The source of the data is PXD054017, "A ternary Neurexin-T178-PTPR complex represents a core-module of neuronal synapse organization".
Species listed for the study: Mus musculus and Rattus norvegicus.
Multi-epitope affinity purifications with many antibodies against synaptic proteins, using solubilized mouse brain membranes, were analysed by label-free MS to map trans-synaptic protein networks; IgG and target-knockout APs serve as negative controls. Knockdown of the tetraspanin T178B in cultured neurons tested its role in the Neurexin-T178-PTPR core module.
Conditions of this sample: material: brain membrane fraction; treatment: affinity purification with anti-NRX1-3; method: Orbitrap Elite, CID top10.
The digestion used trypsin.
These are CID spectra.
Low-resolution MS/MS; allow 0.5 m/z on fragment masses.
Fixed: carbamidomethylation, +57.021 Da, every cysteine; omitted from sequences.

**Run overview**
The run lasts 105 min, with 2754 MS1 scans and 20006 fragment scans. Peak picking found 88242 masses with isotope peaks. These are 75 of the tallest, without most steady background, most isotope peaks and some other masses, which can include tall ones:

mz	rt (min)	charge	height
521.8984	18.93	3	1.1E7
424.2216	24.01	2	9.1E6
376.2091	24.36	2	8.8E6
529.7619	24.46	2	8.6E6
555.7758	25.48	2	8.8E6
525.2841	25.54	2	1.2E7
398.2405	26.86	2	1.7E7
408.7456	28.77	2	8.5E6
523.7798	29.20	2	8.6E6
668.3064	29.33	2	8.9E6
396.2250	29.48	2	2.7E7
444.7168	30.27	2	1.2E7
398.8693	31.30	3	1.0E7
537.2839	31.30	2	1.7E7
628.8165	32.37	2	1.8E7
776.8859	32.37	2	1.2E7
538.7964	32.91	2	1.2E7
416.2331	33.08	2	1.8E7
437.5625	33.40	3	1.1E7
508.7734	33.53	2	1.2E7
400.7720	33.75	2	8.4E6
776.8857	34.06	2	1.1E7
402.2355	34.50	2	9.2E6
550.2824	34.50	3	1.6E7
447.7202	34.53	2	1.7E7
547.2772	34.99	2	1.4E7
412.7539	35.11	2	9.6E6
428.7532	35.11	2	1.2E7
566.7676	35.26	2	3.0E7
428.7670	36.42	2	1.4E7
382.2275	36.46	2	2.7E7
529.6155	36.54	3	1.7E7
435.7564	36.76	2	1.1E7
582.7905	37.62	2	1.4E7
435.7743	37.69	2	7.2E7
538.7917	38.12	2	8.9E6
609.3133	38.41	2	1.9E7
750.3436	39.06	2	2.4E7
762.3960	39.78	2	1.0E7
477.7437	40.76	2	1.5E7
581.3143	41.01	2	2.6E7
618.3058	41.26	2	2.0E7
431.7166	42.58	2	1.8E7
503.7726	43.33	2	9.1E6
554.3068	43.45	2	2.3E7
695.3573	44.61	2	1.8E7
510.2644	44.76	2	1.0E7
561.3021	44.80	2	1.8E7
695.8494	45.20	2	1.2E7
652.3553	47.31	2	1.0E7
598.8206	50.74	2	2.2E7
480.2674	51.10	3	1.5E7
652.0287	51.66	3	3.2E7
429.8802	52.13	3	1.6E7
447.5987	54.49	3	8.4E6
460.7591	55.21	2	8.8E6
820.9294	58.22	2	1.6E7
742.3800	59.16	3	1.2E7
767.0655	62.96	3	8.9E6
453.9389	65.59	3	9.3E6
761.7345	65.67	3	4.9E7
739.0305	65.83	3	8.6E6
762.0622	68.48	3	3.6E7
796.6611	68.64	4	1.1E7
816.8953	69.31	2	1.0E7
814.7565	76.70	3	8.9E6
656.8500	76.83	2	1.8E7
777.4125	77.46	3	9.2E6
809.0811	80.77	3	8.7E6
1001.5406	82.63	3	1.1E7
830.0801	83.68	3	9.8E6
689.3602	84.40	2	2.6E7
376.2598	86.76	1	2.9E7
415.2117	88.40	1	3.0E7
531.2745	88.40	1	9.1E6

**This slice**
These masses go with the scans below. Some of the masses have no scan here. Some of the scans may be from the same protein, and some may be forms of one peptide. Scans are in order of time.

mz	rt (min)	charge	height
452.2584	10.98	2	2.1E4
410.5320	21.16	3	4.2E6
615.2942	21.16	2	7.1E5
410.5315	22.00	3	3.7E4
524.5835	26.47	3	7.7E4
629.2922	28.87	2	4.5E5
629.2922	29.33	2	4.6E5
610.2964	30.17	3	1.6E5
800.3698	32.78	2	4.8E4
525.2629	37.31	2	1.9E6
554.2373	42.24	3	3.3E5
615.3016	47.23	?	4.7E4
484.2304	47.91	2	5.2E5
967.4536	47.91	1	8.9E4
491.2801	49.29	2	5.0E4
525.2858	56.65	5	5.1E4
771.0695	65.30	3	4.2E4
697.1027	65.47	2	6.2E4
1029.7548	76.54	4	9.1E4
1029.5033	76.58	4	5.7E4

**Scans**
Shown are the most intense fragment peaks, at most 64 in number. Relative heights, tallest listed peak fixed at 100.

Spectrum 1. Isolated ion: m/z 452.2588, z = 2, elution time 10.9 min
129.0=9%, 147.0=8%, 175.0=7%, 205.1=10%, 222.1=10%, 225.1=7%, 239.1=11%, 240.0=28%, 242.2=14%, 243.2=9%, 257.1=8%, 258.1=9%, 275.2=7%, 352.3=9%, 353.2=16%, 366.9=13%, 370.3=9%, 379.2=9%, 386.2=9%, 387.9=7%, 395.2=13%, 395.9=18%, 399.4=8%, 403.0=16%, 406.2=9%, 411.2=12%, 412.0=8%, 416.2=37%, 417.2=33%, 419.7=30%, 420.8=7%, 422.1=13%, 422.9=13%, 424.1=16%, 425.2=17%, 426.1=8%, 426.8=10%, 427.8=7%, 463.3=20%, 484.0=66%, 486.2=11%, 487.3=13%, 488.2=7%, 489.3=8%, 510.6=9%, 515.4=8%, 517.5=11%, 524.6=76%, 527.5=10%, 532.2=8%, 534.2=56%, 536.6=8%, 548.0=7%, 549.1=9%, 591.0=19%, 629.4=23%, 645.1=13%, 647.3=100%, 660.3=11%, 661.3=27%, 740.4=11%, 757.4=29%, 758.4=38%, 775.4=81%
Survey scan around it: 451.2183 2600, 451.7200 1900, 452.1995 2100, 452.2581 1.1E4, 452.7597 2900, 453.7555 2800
Peak assignments:
* 239.1 = b2-H2O
* 240.0 = b2-NH3
* 275.2 = y2
* 353.2 = b3-NH3
* 370.3 = b3
* 406.2 = y3
* 463.3 = y4
* 534.2 = y5
* 629.4 = b6
* 647.3 = y6
* 757.4 = b7
* 758.4 = y7-NH3
* 775.4 = y7
Call: KQIAGMQK
Certainty: 99%
Not ruled out: n/a

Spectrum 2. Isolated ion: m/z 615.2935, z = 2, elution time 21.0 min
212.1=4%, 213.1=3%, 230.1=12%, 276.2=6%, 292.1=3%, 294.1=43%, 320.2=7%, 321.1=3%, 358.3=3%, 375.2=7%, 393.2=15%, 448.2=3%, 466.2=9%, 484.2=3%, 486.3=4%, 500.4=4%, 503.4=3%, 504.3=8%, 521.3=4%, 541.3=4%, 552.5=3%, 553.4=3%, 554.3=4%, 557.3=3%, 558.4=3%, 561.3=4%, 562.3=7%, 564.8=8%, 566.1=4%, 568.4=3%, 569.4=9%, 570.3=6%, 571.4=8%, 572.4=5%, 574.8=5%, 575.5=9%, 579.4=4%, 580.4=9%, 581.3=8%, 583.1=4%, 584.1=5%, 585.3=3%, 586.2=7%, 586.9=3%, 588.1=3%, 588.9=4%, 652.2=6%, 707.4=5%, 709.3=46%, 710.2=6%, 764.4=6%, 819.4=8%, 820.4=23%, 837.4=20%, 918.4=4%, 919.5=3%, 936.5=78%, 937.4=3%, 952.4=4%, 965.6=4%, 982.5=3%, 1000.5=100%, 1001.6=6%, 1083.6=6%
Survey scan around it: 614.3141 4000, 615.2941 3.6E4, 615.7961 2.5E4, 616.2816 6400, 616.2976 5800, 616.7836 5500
Peak assignments:
* 212.1 = b2-H2O
* 230.1 = b2
* 276.2 = y2-H2O
* 294.1 = y2
* 375.2 = b3-H2O
* 393.2 = b3
* 448.2 = y4-H2O
* 466.2 = y4
* 503.4 = b4-H2O
* 504.3 = b4-NH3
* 521.3 = b4
* 561.3 = b5-NH3
* 564.8 = y10^2+
* 652.2 = y6
* 709.3 = y7
* 710.2 = y7 isotope
* 764.4 = b7
* 819.4 = y8-H2O
* 820.4 = y8-NH3
* 837.4 = y8
* 918.4 = b9-H2O
* 936.5 = b9
* 937.4 = b9 isotope
* 982.5 = y9-H2O
* 1000.5 = y9
* 1001.6 = y9 isotope
* 1083.6 = b10
Call: TKYQGGEGDFK
Certainty: 99%
Not ruled out: n/a

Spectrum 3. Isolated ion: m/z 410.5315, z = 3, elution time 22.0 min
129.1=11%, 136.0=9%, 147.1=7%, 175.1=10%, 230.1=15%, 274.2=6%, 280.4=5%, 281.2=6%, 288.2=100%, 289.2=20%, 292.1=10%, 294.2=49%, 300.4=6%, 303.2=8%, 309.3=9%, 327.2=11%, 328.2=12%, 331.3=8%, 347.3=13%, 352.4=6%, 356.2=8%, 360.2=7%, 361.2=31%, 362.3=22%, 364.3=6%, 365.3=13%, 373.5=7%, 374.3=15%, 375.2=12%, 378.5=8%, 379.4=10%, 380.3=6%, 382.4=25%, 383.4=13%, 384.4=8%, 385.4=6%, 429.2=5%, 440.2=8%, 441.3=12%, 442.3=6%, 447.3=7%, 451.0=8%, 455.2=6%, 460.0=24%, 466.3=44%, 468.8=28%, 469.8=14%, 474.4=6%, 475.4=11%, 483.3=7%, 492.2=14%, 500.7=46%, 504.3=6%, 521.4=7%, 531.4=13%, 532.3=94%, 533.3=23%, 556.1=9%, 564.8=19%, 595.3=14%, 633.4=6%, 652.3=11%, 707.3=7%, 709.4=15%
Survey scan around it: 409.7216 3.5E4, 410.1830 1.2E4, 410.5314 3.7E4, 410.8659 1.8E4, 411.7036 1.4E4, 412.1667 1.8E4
Same neutral mass as scan 2, at another charge. Shared peaks include that scan's b2, b4, y2, y4, y6, y7 and y10^2+.
Peak assignments:
* 129.1 = y1-H2O
* 136.0 = imm Y
* 147.1 = y1
* 230.1 = b2
* 294.2 = y2
* 309.3 = b6-H2O^2+
* 365.3 = a3
* 466.3 = y4
* 468.8 = b9^2+
* 500.7 = y9^2+
* 504.3 = b4-NH3
* 521.4 = b4
* 564.8 = y10^2+
* 595.3 = y5
* 652.3 = y6
* 709.4 = y7
Call: TKYQGGEGDFK
Certainty: 99%
Not ruled out: n/a

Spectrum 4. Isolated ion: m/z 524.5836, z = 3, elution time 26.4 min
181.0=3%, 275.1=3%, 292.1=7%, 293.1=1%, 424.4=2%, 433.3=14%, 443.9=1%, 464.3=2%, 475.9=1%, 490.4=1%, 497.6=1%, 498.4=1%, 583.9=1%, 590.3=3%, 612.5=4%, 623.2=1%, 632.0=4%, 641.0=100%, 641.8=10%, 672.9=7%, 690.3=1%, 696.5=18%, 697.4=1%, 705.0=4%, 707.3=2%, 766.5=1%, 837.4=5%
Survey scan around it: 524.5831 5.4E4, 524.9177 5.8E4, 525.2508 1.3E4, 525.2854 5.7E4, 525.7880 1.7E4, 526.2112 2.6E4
Peak assignments:
* 275.1 = b2-NH3
* 292.1 = b2
* 424.4 = y8-H2O^2+
* 433.3 = y8^2+
* 590.3 = y6
* 632.0 = y13-H2O^2+
* 641.0 = y13^2+
* 707.3 = b7
* 837.4 = b8-NH3
Call: YQGGEGDFKTTGPSK
Certainty: 99%
Not ruled out: n/a

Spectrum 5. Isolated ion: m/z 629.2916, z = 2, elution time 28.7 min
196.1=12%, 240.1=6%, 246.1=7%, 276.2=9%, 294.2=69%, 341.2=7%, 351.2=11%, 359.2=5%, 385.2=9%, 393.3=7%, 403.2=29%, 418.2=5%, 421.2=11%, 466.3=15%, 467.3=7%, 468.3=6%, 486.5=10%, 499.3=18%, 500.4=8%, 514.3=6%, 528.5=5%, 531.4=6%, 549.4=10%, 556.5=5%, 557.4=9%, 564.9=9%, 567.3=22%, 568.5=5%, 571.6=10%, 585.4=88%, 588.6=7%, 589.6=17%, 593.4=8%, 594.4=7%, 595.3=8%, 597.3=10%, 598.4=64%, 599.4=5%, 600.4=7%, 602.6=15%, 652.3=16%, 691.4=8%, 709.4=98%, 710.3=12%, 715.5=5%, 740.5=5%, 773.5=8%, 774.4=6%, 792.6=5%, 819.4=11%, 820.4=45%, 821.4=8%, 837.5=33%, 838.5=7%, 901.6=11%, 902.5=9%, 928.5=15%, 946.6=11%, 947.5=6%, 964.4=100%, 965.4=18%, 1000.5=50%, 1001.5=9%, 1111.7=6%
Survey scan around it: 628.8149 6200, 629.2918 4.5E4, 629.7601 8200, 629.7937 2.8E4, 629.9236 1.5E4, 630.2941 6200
Compared with scan 3, the neutral mass is about 28.00 Da heavier. The peaks in common include scan 3's y2, y4, y5, y6, y7 and y10^2+. Shifted by that mass: that scan's b4 to 549.4.
Peak assignments:
* 240.1 = b2-H2O
* 276.2 = y2-H2O
* 294.2 = y2
* 393.3 = a3
* 403.2 = b3-H2O
* 421.2 = b3
* 466.3 = y4
* 531.4 = b4-H2O
* 549.4 = b4
* 564.9 = y10^2+
* 595.3 = y5
* 652.3 = y6
* 691.4 = y7-H2O
* 709.4 = y7
* 710.3 = y7 isotope
* 819.4 = y8-H2O
* 820.4 = y8-NH3
* 821.4 = y8-NH3 isotope
* 837.5 = y8
* 838.5 = y8 isotope
* 964.4 = b9
* 965.4 = b9 isotope
* 1000.5 = y9
* 1001.5 = y9 isotope
Call: (fo)-TKYQGGEGDFK
Certainty: 75%
Not ruled out: T(fo)KYQGGEGDFK 10%
These differ only in where the modification sits.

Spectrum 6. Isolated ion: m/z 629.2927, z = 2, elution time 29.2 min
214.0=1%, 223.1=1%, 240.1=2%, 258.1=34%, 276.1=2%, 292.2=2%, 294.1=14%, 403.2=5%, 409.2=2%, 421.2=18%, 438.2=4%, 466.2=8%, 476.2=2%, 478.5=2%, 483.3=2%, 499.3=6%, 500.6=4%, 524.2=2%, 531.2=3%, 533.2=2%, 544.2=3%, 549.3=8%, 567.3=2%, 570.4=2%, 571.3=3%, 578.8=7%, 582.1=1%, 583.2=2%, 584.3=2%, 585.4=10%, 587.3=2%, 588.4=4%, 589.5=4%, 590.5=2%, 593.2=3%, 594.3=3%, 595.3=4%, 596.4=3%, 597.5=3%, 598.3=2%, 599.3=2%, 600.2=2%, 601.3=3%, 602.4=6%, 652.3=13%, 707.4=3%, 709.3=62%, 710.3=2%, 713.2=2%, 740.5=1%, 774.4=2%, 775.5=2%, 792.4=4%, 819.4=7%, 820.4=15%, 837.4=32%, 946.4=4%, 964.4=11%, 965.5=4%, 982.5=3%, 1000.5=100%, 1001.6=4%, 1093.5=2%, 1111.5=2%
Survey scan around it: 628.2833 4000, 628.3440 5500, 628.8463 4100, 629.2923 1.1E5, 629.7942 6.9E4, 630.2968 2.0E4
Compared with scan 3, the neutral mass is about 28.00 Da heavier. The peaks in common include scan 3's y2, y4, y5, y6 and y7. Moved by the same mass, divided by the ion's charge: scan 3's b2 to 258.1, b4 to 549.3, y10^2+ to 578.8.
Peak assignments:
* 240.1 = b2-H2O
* 258.1 = b2
* 294.1 = y2
* 403.2 = b3-H2O
* 409.2 = y3
* 421.2 = b3
* 466.2 = y4
* 531.2 = b4-H2O
* 549.3 = b4
* 578.8 = y10^2+
* 588.4 = b5-H2O
* 595.3 = y5
* 652.3 = y6
* 709.3 = y7
* 710.3 = y7 isotope
* 774.4 = b7-H2O
* 792.4 = b7
* 819.4 = y8-H2O
* 820.4 = y8-NH3
* 837.4 = y8
* 946.4 = b9-H2O
* 964.4 = b9
* 965.5 = b9 isotope
* 1000.5 = y9
* 1001.6 = y9 isotope
* 1093.5 = b10-H2O
* 1111.5 = b10
Call: TK(fo)YQGGEGDFK
Certainty: 90%
Not ruled out: n/a

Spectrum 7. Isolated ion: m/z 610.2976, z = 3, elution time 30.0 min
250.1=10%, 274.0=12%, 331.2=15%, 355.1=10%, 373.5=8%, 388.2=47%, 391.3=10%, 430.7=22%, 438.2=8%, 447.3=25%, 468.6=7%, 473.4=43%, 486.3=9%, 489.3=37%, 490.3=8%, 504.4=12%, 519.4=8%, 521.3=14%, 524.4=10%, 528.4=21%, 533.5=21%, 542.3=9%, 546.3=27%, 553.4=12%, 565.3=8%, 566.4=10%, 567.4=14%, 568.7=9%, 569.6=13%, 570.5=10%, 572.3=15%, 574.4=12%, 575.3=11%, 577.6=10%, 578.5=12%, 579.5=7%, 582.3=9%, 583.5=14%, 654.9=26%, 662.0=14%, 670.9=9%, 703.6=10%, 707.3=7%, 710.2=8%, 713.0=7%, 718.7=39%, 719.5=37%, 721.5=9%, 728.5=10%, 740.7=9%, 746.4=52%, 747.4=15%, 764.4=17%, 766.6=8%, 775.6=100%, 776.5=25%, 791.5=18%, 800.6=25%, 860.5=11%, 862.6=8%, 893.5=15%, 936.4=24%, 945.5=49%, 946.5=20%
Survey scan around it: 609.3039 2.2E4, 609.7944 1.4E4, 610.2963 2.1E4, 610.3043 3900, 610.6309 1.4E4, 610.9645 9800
Relative to scan 3, this peptide measures about 599.30 Da heavier. The peaks in common include that scan's b4 and b9^2+. Shifted by that mass, divided by the ion's charge: that scan's y1 to 746.4 (y7 here), y2 to 893.5 (y8 here), y9^2+ to 800.6 (y15^2+ here).
Peak assignments:
* 331.2 = y3
* 388.2 = y4
* 438.2 = y8-H2O^2+
* 447.3 = y8^2+
* 468.6 = b9^2+
* 489.3 = y5
* 490.3 = y5 isotope
* 521.3 = b4
* 533.5 = y10^2+ or b10-H2O^2+
* 542.3 = b10^2+
* 572.3 = y6-H2O
* 654.9 = y13^2+
* 670.9 = b12^2+
* 718.7 = y14^2+
* 721.5 = b13^2+
* 728.5 = y7-H2O
* 746.4 = y7
* 747.4 = y7 isotope
* 764.4 = b7
* 800.6 = y15^2+
* 893.5 = y8
* 936.4 = b9
Call: TKYQGGEGDFK(fo)TTGPSK
Certainty: 65%
Not ruled out: TKYQGGEGDFKT(fo)TGPSK 20%
These differ only in where the modification sits.

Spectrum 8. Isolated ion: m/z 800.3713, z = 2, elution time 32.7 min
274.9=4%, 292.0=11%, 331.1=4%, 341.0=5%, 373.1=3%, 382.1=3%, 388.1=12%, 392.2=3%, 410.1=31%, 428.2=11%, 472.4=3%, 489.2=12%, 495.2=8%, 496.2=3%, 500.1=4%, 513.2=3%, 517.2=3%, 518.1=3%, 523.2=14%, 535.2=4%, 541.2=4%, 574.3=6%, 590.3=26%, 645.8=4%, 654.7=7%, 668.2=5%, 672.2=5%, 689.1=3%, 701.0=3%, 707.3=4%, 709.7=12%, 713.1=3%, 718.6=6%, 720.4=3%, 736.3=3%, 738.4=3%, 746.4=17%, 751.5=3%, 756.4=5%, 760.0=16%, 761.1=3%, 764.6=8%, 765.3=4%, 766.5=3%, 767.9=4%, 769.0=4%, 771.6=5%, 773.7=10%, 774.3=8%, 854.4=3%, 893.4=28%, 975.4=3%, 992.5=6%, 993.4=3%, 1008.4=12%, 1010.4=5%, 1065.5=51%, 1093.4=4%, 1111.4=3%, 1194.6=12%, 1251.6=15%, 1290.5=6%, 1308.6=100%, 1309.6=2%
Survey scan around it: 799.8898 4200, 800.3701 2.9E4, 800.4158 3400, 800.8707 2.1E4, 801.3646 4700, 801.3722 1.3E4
Against scan 4, the neutral mass is about 28.00 Da heavier. Recurring here: scan 4's b2, b7 and y6.
Peak assignments:
* 292.0 = b2
* 388.1 = b4-H2O or y4
* 489.2 = y5
* 517.2 = b5-H2O
* 518.1 = b5-NH3
* 535.2 = b5
* 574.3 = b6-H2O
* 590.3 = y6
* 707.3 = b7
* 746.4 = y7
* 854.4 = b8
* 893.4 = y8
* 992.5 = b9-H2O
* 1008.4 = y9
* 1010.4 = b9
* 1065.5 = y10
* 1093.4 = b10-H2O
* 1111.4 = b10
* 1194.6 = y11
* 1251.6 = y12
* 1290.5 = y13-H2O
* 1308.6 = y13
* 1309.6 = y13 isotope
Call: YQGGEGDFK(fo)TTGPSK
Certainty: 90%
Not ruled out: n/a

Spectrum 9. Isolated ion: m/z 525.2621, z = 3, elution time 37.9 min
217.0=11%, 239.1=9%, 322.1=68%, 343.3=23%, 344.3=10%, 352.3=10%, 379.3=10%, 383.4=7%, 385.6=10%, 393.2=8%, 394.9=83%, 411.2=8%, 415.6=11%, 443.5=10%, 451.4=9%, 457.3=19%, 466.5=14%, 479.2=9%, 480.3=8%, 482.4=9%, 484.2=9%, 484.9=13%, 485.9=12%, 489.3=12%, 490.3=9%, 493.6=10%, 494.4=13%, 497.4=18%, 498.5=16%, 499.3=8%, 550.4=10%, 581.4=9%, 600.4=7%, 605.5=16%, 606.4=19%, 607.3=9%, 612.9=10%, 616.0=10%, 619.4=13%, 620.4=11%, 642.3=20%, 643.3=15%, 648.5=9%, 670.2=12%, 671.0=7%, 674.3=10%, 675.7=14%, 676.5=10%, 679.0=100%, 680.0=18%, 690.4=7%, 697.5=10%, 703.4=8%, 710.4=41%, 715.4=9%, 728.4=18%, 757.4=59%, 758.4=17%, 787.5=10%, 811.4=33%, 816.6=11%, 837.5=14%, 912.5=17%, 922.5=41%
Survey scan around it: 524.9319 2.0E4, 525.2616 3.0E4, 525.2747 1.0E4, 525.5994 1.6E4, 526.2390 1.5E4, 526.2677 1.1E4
Peak assignments:
* 217.0 = b2
* 322.1 = y6^2+
* 343.3 = y3
* 352.3 = b6^2+
* 379.3 = y7^2+
* 457.3 = y4
* 466.5 = b8^2+
* 484.2 = y9^2+
* 605.5 = y11^2+
* 606.4 = b5
* 607.3 = b5 isotope
* 616.0 = b11^2+
* 642.3 = y6
* 679.0 = y12^2+
* 703.4 = b6
* 757.4 = y7
* 758.4 = y7 isotope
* 816.6 = b7
Call: TDFKNPIDQGNPAR at M+1
Certainty: 75%
Not ruled out: TDFKNPIDQ(deam)GNPAR 5%
The 1 Da shift has two readings: isotope or deamidation.

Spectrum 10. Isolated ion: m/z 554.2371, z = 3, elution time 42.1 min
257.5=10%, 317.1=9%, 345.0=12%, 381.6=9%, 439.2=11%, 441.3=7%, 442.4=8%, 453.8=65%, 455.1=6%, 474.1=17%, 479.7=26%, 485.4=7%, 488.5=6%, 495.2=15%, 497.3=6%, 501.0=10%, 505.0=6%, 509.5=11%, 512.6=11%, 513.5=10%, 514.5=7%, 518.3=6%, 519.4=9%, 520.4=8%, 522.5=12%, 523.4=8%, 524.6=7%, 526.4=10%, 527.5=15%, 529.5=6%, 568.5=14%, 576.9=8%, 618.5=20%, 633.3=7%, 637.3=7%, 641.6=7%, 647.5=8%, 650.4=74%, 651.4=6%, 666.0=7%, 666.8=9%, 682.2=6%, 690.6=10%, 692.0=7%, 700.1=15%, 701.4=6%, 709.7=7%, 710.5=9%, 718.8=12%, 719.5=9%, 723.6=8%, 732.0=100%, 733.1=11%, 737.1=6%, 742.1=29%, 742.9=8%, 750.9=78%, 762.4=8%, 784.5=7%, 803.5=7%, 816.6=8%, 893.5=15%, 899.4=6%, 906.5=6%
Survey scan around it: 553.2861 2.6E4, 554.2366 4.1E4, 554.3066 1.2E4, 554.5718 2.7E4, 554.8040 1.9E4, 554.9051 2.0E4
Peak assignments:
* 381.6 = y6^2+
* 439.2 = y7^2+
* 512.6 = y8^2+
* 576.9 = y9^2+
* 637.3 = b4
* 647.5 = y5
* 762.4 = y6
* 899.4 = b6
Call: (fo)-WYMQFDDDEKQK
Certainty: 40%
Not ruled out: n/a

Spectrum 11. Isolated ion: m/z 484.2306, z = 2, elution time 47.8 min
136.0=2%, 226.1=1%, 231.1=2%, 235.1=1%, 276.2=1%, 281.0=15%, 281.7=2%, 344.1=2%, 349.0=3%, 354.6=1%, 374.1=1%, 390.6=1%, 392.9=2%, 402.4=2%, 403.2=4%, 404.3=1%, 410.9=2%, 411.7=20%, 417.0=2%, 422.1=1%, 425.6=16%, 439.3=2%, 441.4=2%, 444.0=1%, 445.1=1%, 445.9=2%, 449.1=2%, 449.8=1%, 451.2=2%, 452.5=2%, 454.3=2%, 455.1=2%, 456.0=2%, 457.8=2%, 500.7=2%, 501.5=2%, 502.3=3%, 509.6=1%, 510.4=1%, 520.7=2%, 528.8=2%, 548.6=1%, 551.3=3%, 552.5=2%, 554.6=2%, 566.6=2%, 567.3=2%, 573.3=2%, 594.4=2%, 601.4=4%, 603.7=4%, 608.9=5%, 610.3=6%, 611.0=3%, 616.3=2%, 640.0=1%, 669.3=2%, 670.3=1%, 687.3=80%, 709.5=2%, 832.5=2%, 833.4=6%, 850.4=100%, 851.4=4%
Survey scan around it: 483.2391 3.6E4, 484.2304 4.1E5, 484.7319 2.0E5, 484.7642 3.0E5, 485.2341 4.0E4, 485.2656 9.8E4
Peak assignments:
* 281.0 = y2
* 425.6 = b7^2+
* 449.1 = y4-NH3
* 502.3 = b4
* 594.4 = y5
* 687.3 = b6
* 832.5 = b7-H2O
* 833.4 = b7-NH3
* 850.4 = b7
* 851.4 = b7 isotope
Call: (pyro)-QFDKNAYV
Certainty: 99%
Not ruled out: n/a

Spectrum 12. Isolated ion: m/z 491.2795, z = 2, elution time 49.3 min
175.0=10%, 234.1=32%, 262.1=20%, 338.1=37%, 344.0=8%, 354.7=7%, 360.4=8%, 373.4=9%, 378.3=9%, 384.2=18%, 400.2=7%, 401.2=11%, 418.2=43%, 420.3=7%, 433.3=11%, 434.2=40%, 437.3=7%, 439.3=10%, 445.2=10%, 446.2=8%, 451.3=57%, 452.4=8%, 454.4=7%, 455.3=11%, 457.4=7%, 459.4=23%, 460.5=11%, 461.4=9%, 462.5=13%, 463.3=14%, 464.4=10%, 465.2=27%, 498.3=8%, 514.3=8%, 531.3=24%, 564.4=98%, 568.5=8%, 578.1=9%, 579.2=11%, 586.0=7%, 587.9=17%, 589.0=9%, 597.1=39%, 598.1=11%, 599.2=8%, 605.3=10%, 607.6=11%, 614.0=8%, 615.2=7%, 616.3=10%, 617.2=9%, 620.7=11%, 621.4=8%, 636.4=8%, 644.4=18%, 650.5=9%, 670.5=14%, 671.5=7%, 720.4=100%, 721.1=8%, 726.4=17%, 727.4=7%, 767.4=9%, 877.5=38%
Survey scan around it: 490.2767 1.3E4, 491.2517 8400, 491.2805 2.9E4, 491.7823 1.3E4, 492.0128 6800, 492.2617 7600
Peak assignments:
* 175.0 = y1
* 234.1 = a2
* 262.1 = b2
* 338.1 = y2
* 400.2 = b3-H2O
* 401.2 = b3-NH3
* 418.2 = b3
* 433.3 = y3-H2O
* 434.2 = y6^2+ or y3-NH3
* 451.3 = y3
* 452.4 = y3 isotope
* 514.3 = b4-NH3
* 531.3 = b4
* 564.4 = y4
* 616.3 = a5
* 644.4 = b5
* 720.4 = y5
Call: NFK(fo)IIYR
Certainty: 90%
Not ruled out: n/a

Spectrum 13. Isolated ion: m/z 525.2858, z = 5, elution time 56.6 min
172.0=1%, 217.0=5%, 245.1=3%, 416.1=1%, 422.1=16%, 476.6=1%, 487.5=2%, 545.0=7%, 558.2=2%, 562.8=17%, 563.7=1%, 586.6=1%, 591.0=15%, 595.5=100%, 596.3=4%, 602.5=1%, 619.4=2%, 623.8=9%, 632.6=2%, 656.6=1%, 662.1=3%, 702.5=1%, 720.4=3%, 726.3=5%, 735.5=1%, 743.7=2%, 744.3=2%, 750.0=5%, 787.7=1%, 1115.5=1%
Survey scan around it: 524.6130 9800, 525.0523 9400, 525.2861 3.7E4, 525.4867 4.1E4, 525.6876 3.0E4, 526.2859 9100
Peak assignments: -
Call: no confident match

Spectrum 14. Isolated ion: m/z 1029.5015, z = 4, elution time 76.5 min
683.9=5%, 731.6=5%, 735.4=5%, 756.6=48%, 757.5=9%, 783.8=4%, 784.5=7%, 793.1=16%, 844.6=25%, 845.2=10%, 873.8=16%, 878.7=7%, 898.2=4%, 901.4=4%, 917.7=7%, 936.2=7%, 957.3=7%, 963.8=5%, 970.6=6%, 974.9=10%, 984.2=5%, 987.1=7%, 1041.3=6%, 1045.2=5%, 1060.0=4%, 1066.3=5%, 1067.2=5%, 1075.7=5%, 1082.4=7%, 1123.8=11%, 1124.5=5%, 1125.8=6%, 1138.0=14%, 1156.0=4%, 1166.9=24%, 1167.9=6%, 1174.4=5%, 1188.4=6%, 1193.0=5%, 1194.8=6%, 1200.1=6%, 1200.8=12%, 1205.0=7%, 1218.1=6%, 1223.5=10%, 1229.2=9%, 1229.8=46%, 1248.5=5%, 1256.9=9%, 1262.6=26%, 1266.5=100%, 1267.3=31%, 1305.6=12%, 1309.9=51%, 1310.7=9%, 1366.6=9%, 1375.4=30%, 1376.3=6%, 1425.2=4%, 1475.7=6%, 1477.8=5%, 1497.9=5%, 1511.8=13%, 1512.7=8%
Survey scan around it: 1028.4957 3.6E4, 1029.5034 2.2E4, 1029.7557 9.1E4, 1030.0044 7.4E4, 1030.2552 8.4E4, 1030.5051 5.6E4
Peak assignments:
* 756.6 = y14^2+
* 793.1 = b16^2+
* 844.6 = y23^3+
* 970.6 = y9
* 1123.8 = y20^2+
* 1166.9 = y33^3+ or b33^3+
* 1262.6 = y36^3+
* 1266.5 = y23^2+
* 1309.9 = y24^2+
* 1366.6 = b14
* 1375.4 = y25^2+
* 1497.9 = b15
* 1511.8 = y14
* 1512.7 = y14 isotope
Call: TTQVSTSPAHGVTVMSPSTDIFDMIPFSPISHQSPTSAR
Certainty: 90%
Not ruled out: n/a

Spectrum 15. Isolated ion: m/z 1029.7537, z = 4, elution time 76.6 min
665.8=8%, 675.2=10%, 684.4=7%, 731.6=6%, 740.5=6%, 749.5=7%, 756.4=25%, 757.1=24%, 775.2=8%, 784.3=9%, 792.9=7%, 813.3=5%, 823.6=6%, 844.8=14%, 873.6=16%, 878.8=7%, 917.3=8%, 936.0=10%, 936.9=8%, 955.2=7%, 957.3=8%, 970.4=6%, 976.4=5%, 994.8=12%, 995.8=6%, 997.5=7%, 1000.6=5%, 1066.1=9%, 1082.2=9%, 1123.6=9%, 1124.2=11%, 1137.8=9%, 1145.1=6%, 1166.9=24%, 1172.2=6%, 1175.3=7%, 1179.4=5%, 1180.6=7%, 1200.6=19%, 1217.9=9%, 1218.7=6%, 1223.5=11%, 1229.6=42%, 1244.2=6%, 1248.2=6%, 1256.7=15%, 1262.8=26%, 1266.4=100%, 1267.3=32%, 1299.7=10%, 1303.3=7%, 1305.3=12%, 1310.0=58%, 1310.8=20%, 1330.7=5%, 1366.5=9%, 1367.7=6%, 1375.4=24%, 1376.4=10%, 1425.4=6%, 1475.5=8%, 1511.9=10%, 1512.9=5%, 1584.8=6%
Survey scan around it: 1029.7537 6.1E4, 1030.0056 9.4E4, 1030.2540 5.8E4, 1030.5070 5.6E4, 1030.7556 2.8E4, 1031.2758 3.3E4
Peak assignments:
* 756.4 = y14^2+
* 784.3 = b8-H2O
* 792.9 = b16^2+
* 873.6 = b9 or y24^3+
* 970.4 = y9
* 1066.1 = y19^2+
* 1137.8 = y32^3+
* 1200.6 = y34^3+
* 1217.9 = y22^2+
* 1229.6 = y35^3+
* 1266.4 = y23^2+
* 1305.3 = y37^3+
* 1310.0 = y24^2+
* 1375.4 = y25^2+
* 1511.9 = y14
* 1512.9 = y14 isotope
* 1584.8 = b16
Call: TTQVSTSPAHGVTVMSPSTDIFDMIPFSPISHQSPTSAR at M+1
Certainty: 85%
Not ruled out: n/a

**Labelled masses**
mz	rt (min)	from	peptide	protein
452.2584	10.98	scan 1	KQIAGMQK	Gulp1
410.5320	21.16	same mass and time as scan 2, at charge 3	TKYQGGEGDFK	Cldn10
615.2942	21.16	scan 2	TKYQGGEGDFK	Cldn10
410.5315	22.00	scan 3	TKYQGGEGDFK	Cldn10
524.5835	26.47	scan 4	YQGGEGDFKTTGPSK	Cldn10
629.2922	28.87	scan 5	(fo)-TKYQGGEGDFK (site uncertain)	Cldn10
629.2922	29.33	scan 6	TK(fo)YQGGEGDFK	Cldn10
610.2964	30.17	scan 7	TKYQGGEGDFK(fo)TTGPSK (site uncertain)	Cldn10
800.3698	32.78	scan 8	YQGGEGDFK(fo)TTGPSK	Cldn10
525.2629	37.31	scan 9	TDFKNPIDQGNPAR at M+1 (uncertain)	Cnih2
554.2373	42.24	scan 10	(fo)-WYMQFDDDEKQK (only a guess)	Ap2s1, if the peptide is right
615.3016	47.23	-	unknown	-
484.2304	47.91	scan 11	(pyro)-QFDKNAYV	Cldn10
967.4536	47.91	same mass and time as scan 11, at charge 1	(pyro)-QFDKNAYV	Cldn10
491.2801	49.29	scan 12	NFK(fo)IIYR	Ap2s1 (or a close relative)
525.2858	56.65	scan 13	unknown	-
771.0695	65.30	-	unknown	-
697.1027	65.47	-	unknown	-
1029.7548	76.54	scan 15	TTQVSTSPAHGVTVMSPSTDIFDMIPFSPISHQSPTSAR at M+1	Gulp1
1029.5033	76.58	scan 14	TTQVSTSPAHGVTVMSPSTDIFDMIPFSPISHQSPTSAR	Gulp1

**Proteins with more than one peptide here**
- Scans 1, 14 and 15: 2 peptides of PTB domain-containing engulfment adapter protein 1 (Gulp1, Q8K2A1). These scans cover residues 164-171 and 196-234 of its 304 residues.
- Scans 2, 3, 4, 5, 6, 7, 8 and 11: 4 peptides of Claudin-10 (Cldn10, Q9Z0S6). These scans cover residues 207-231 of its 231 residues.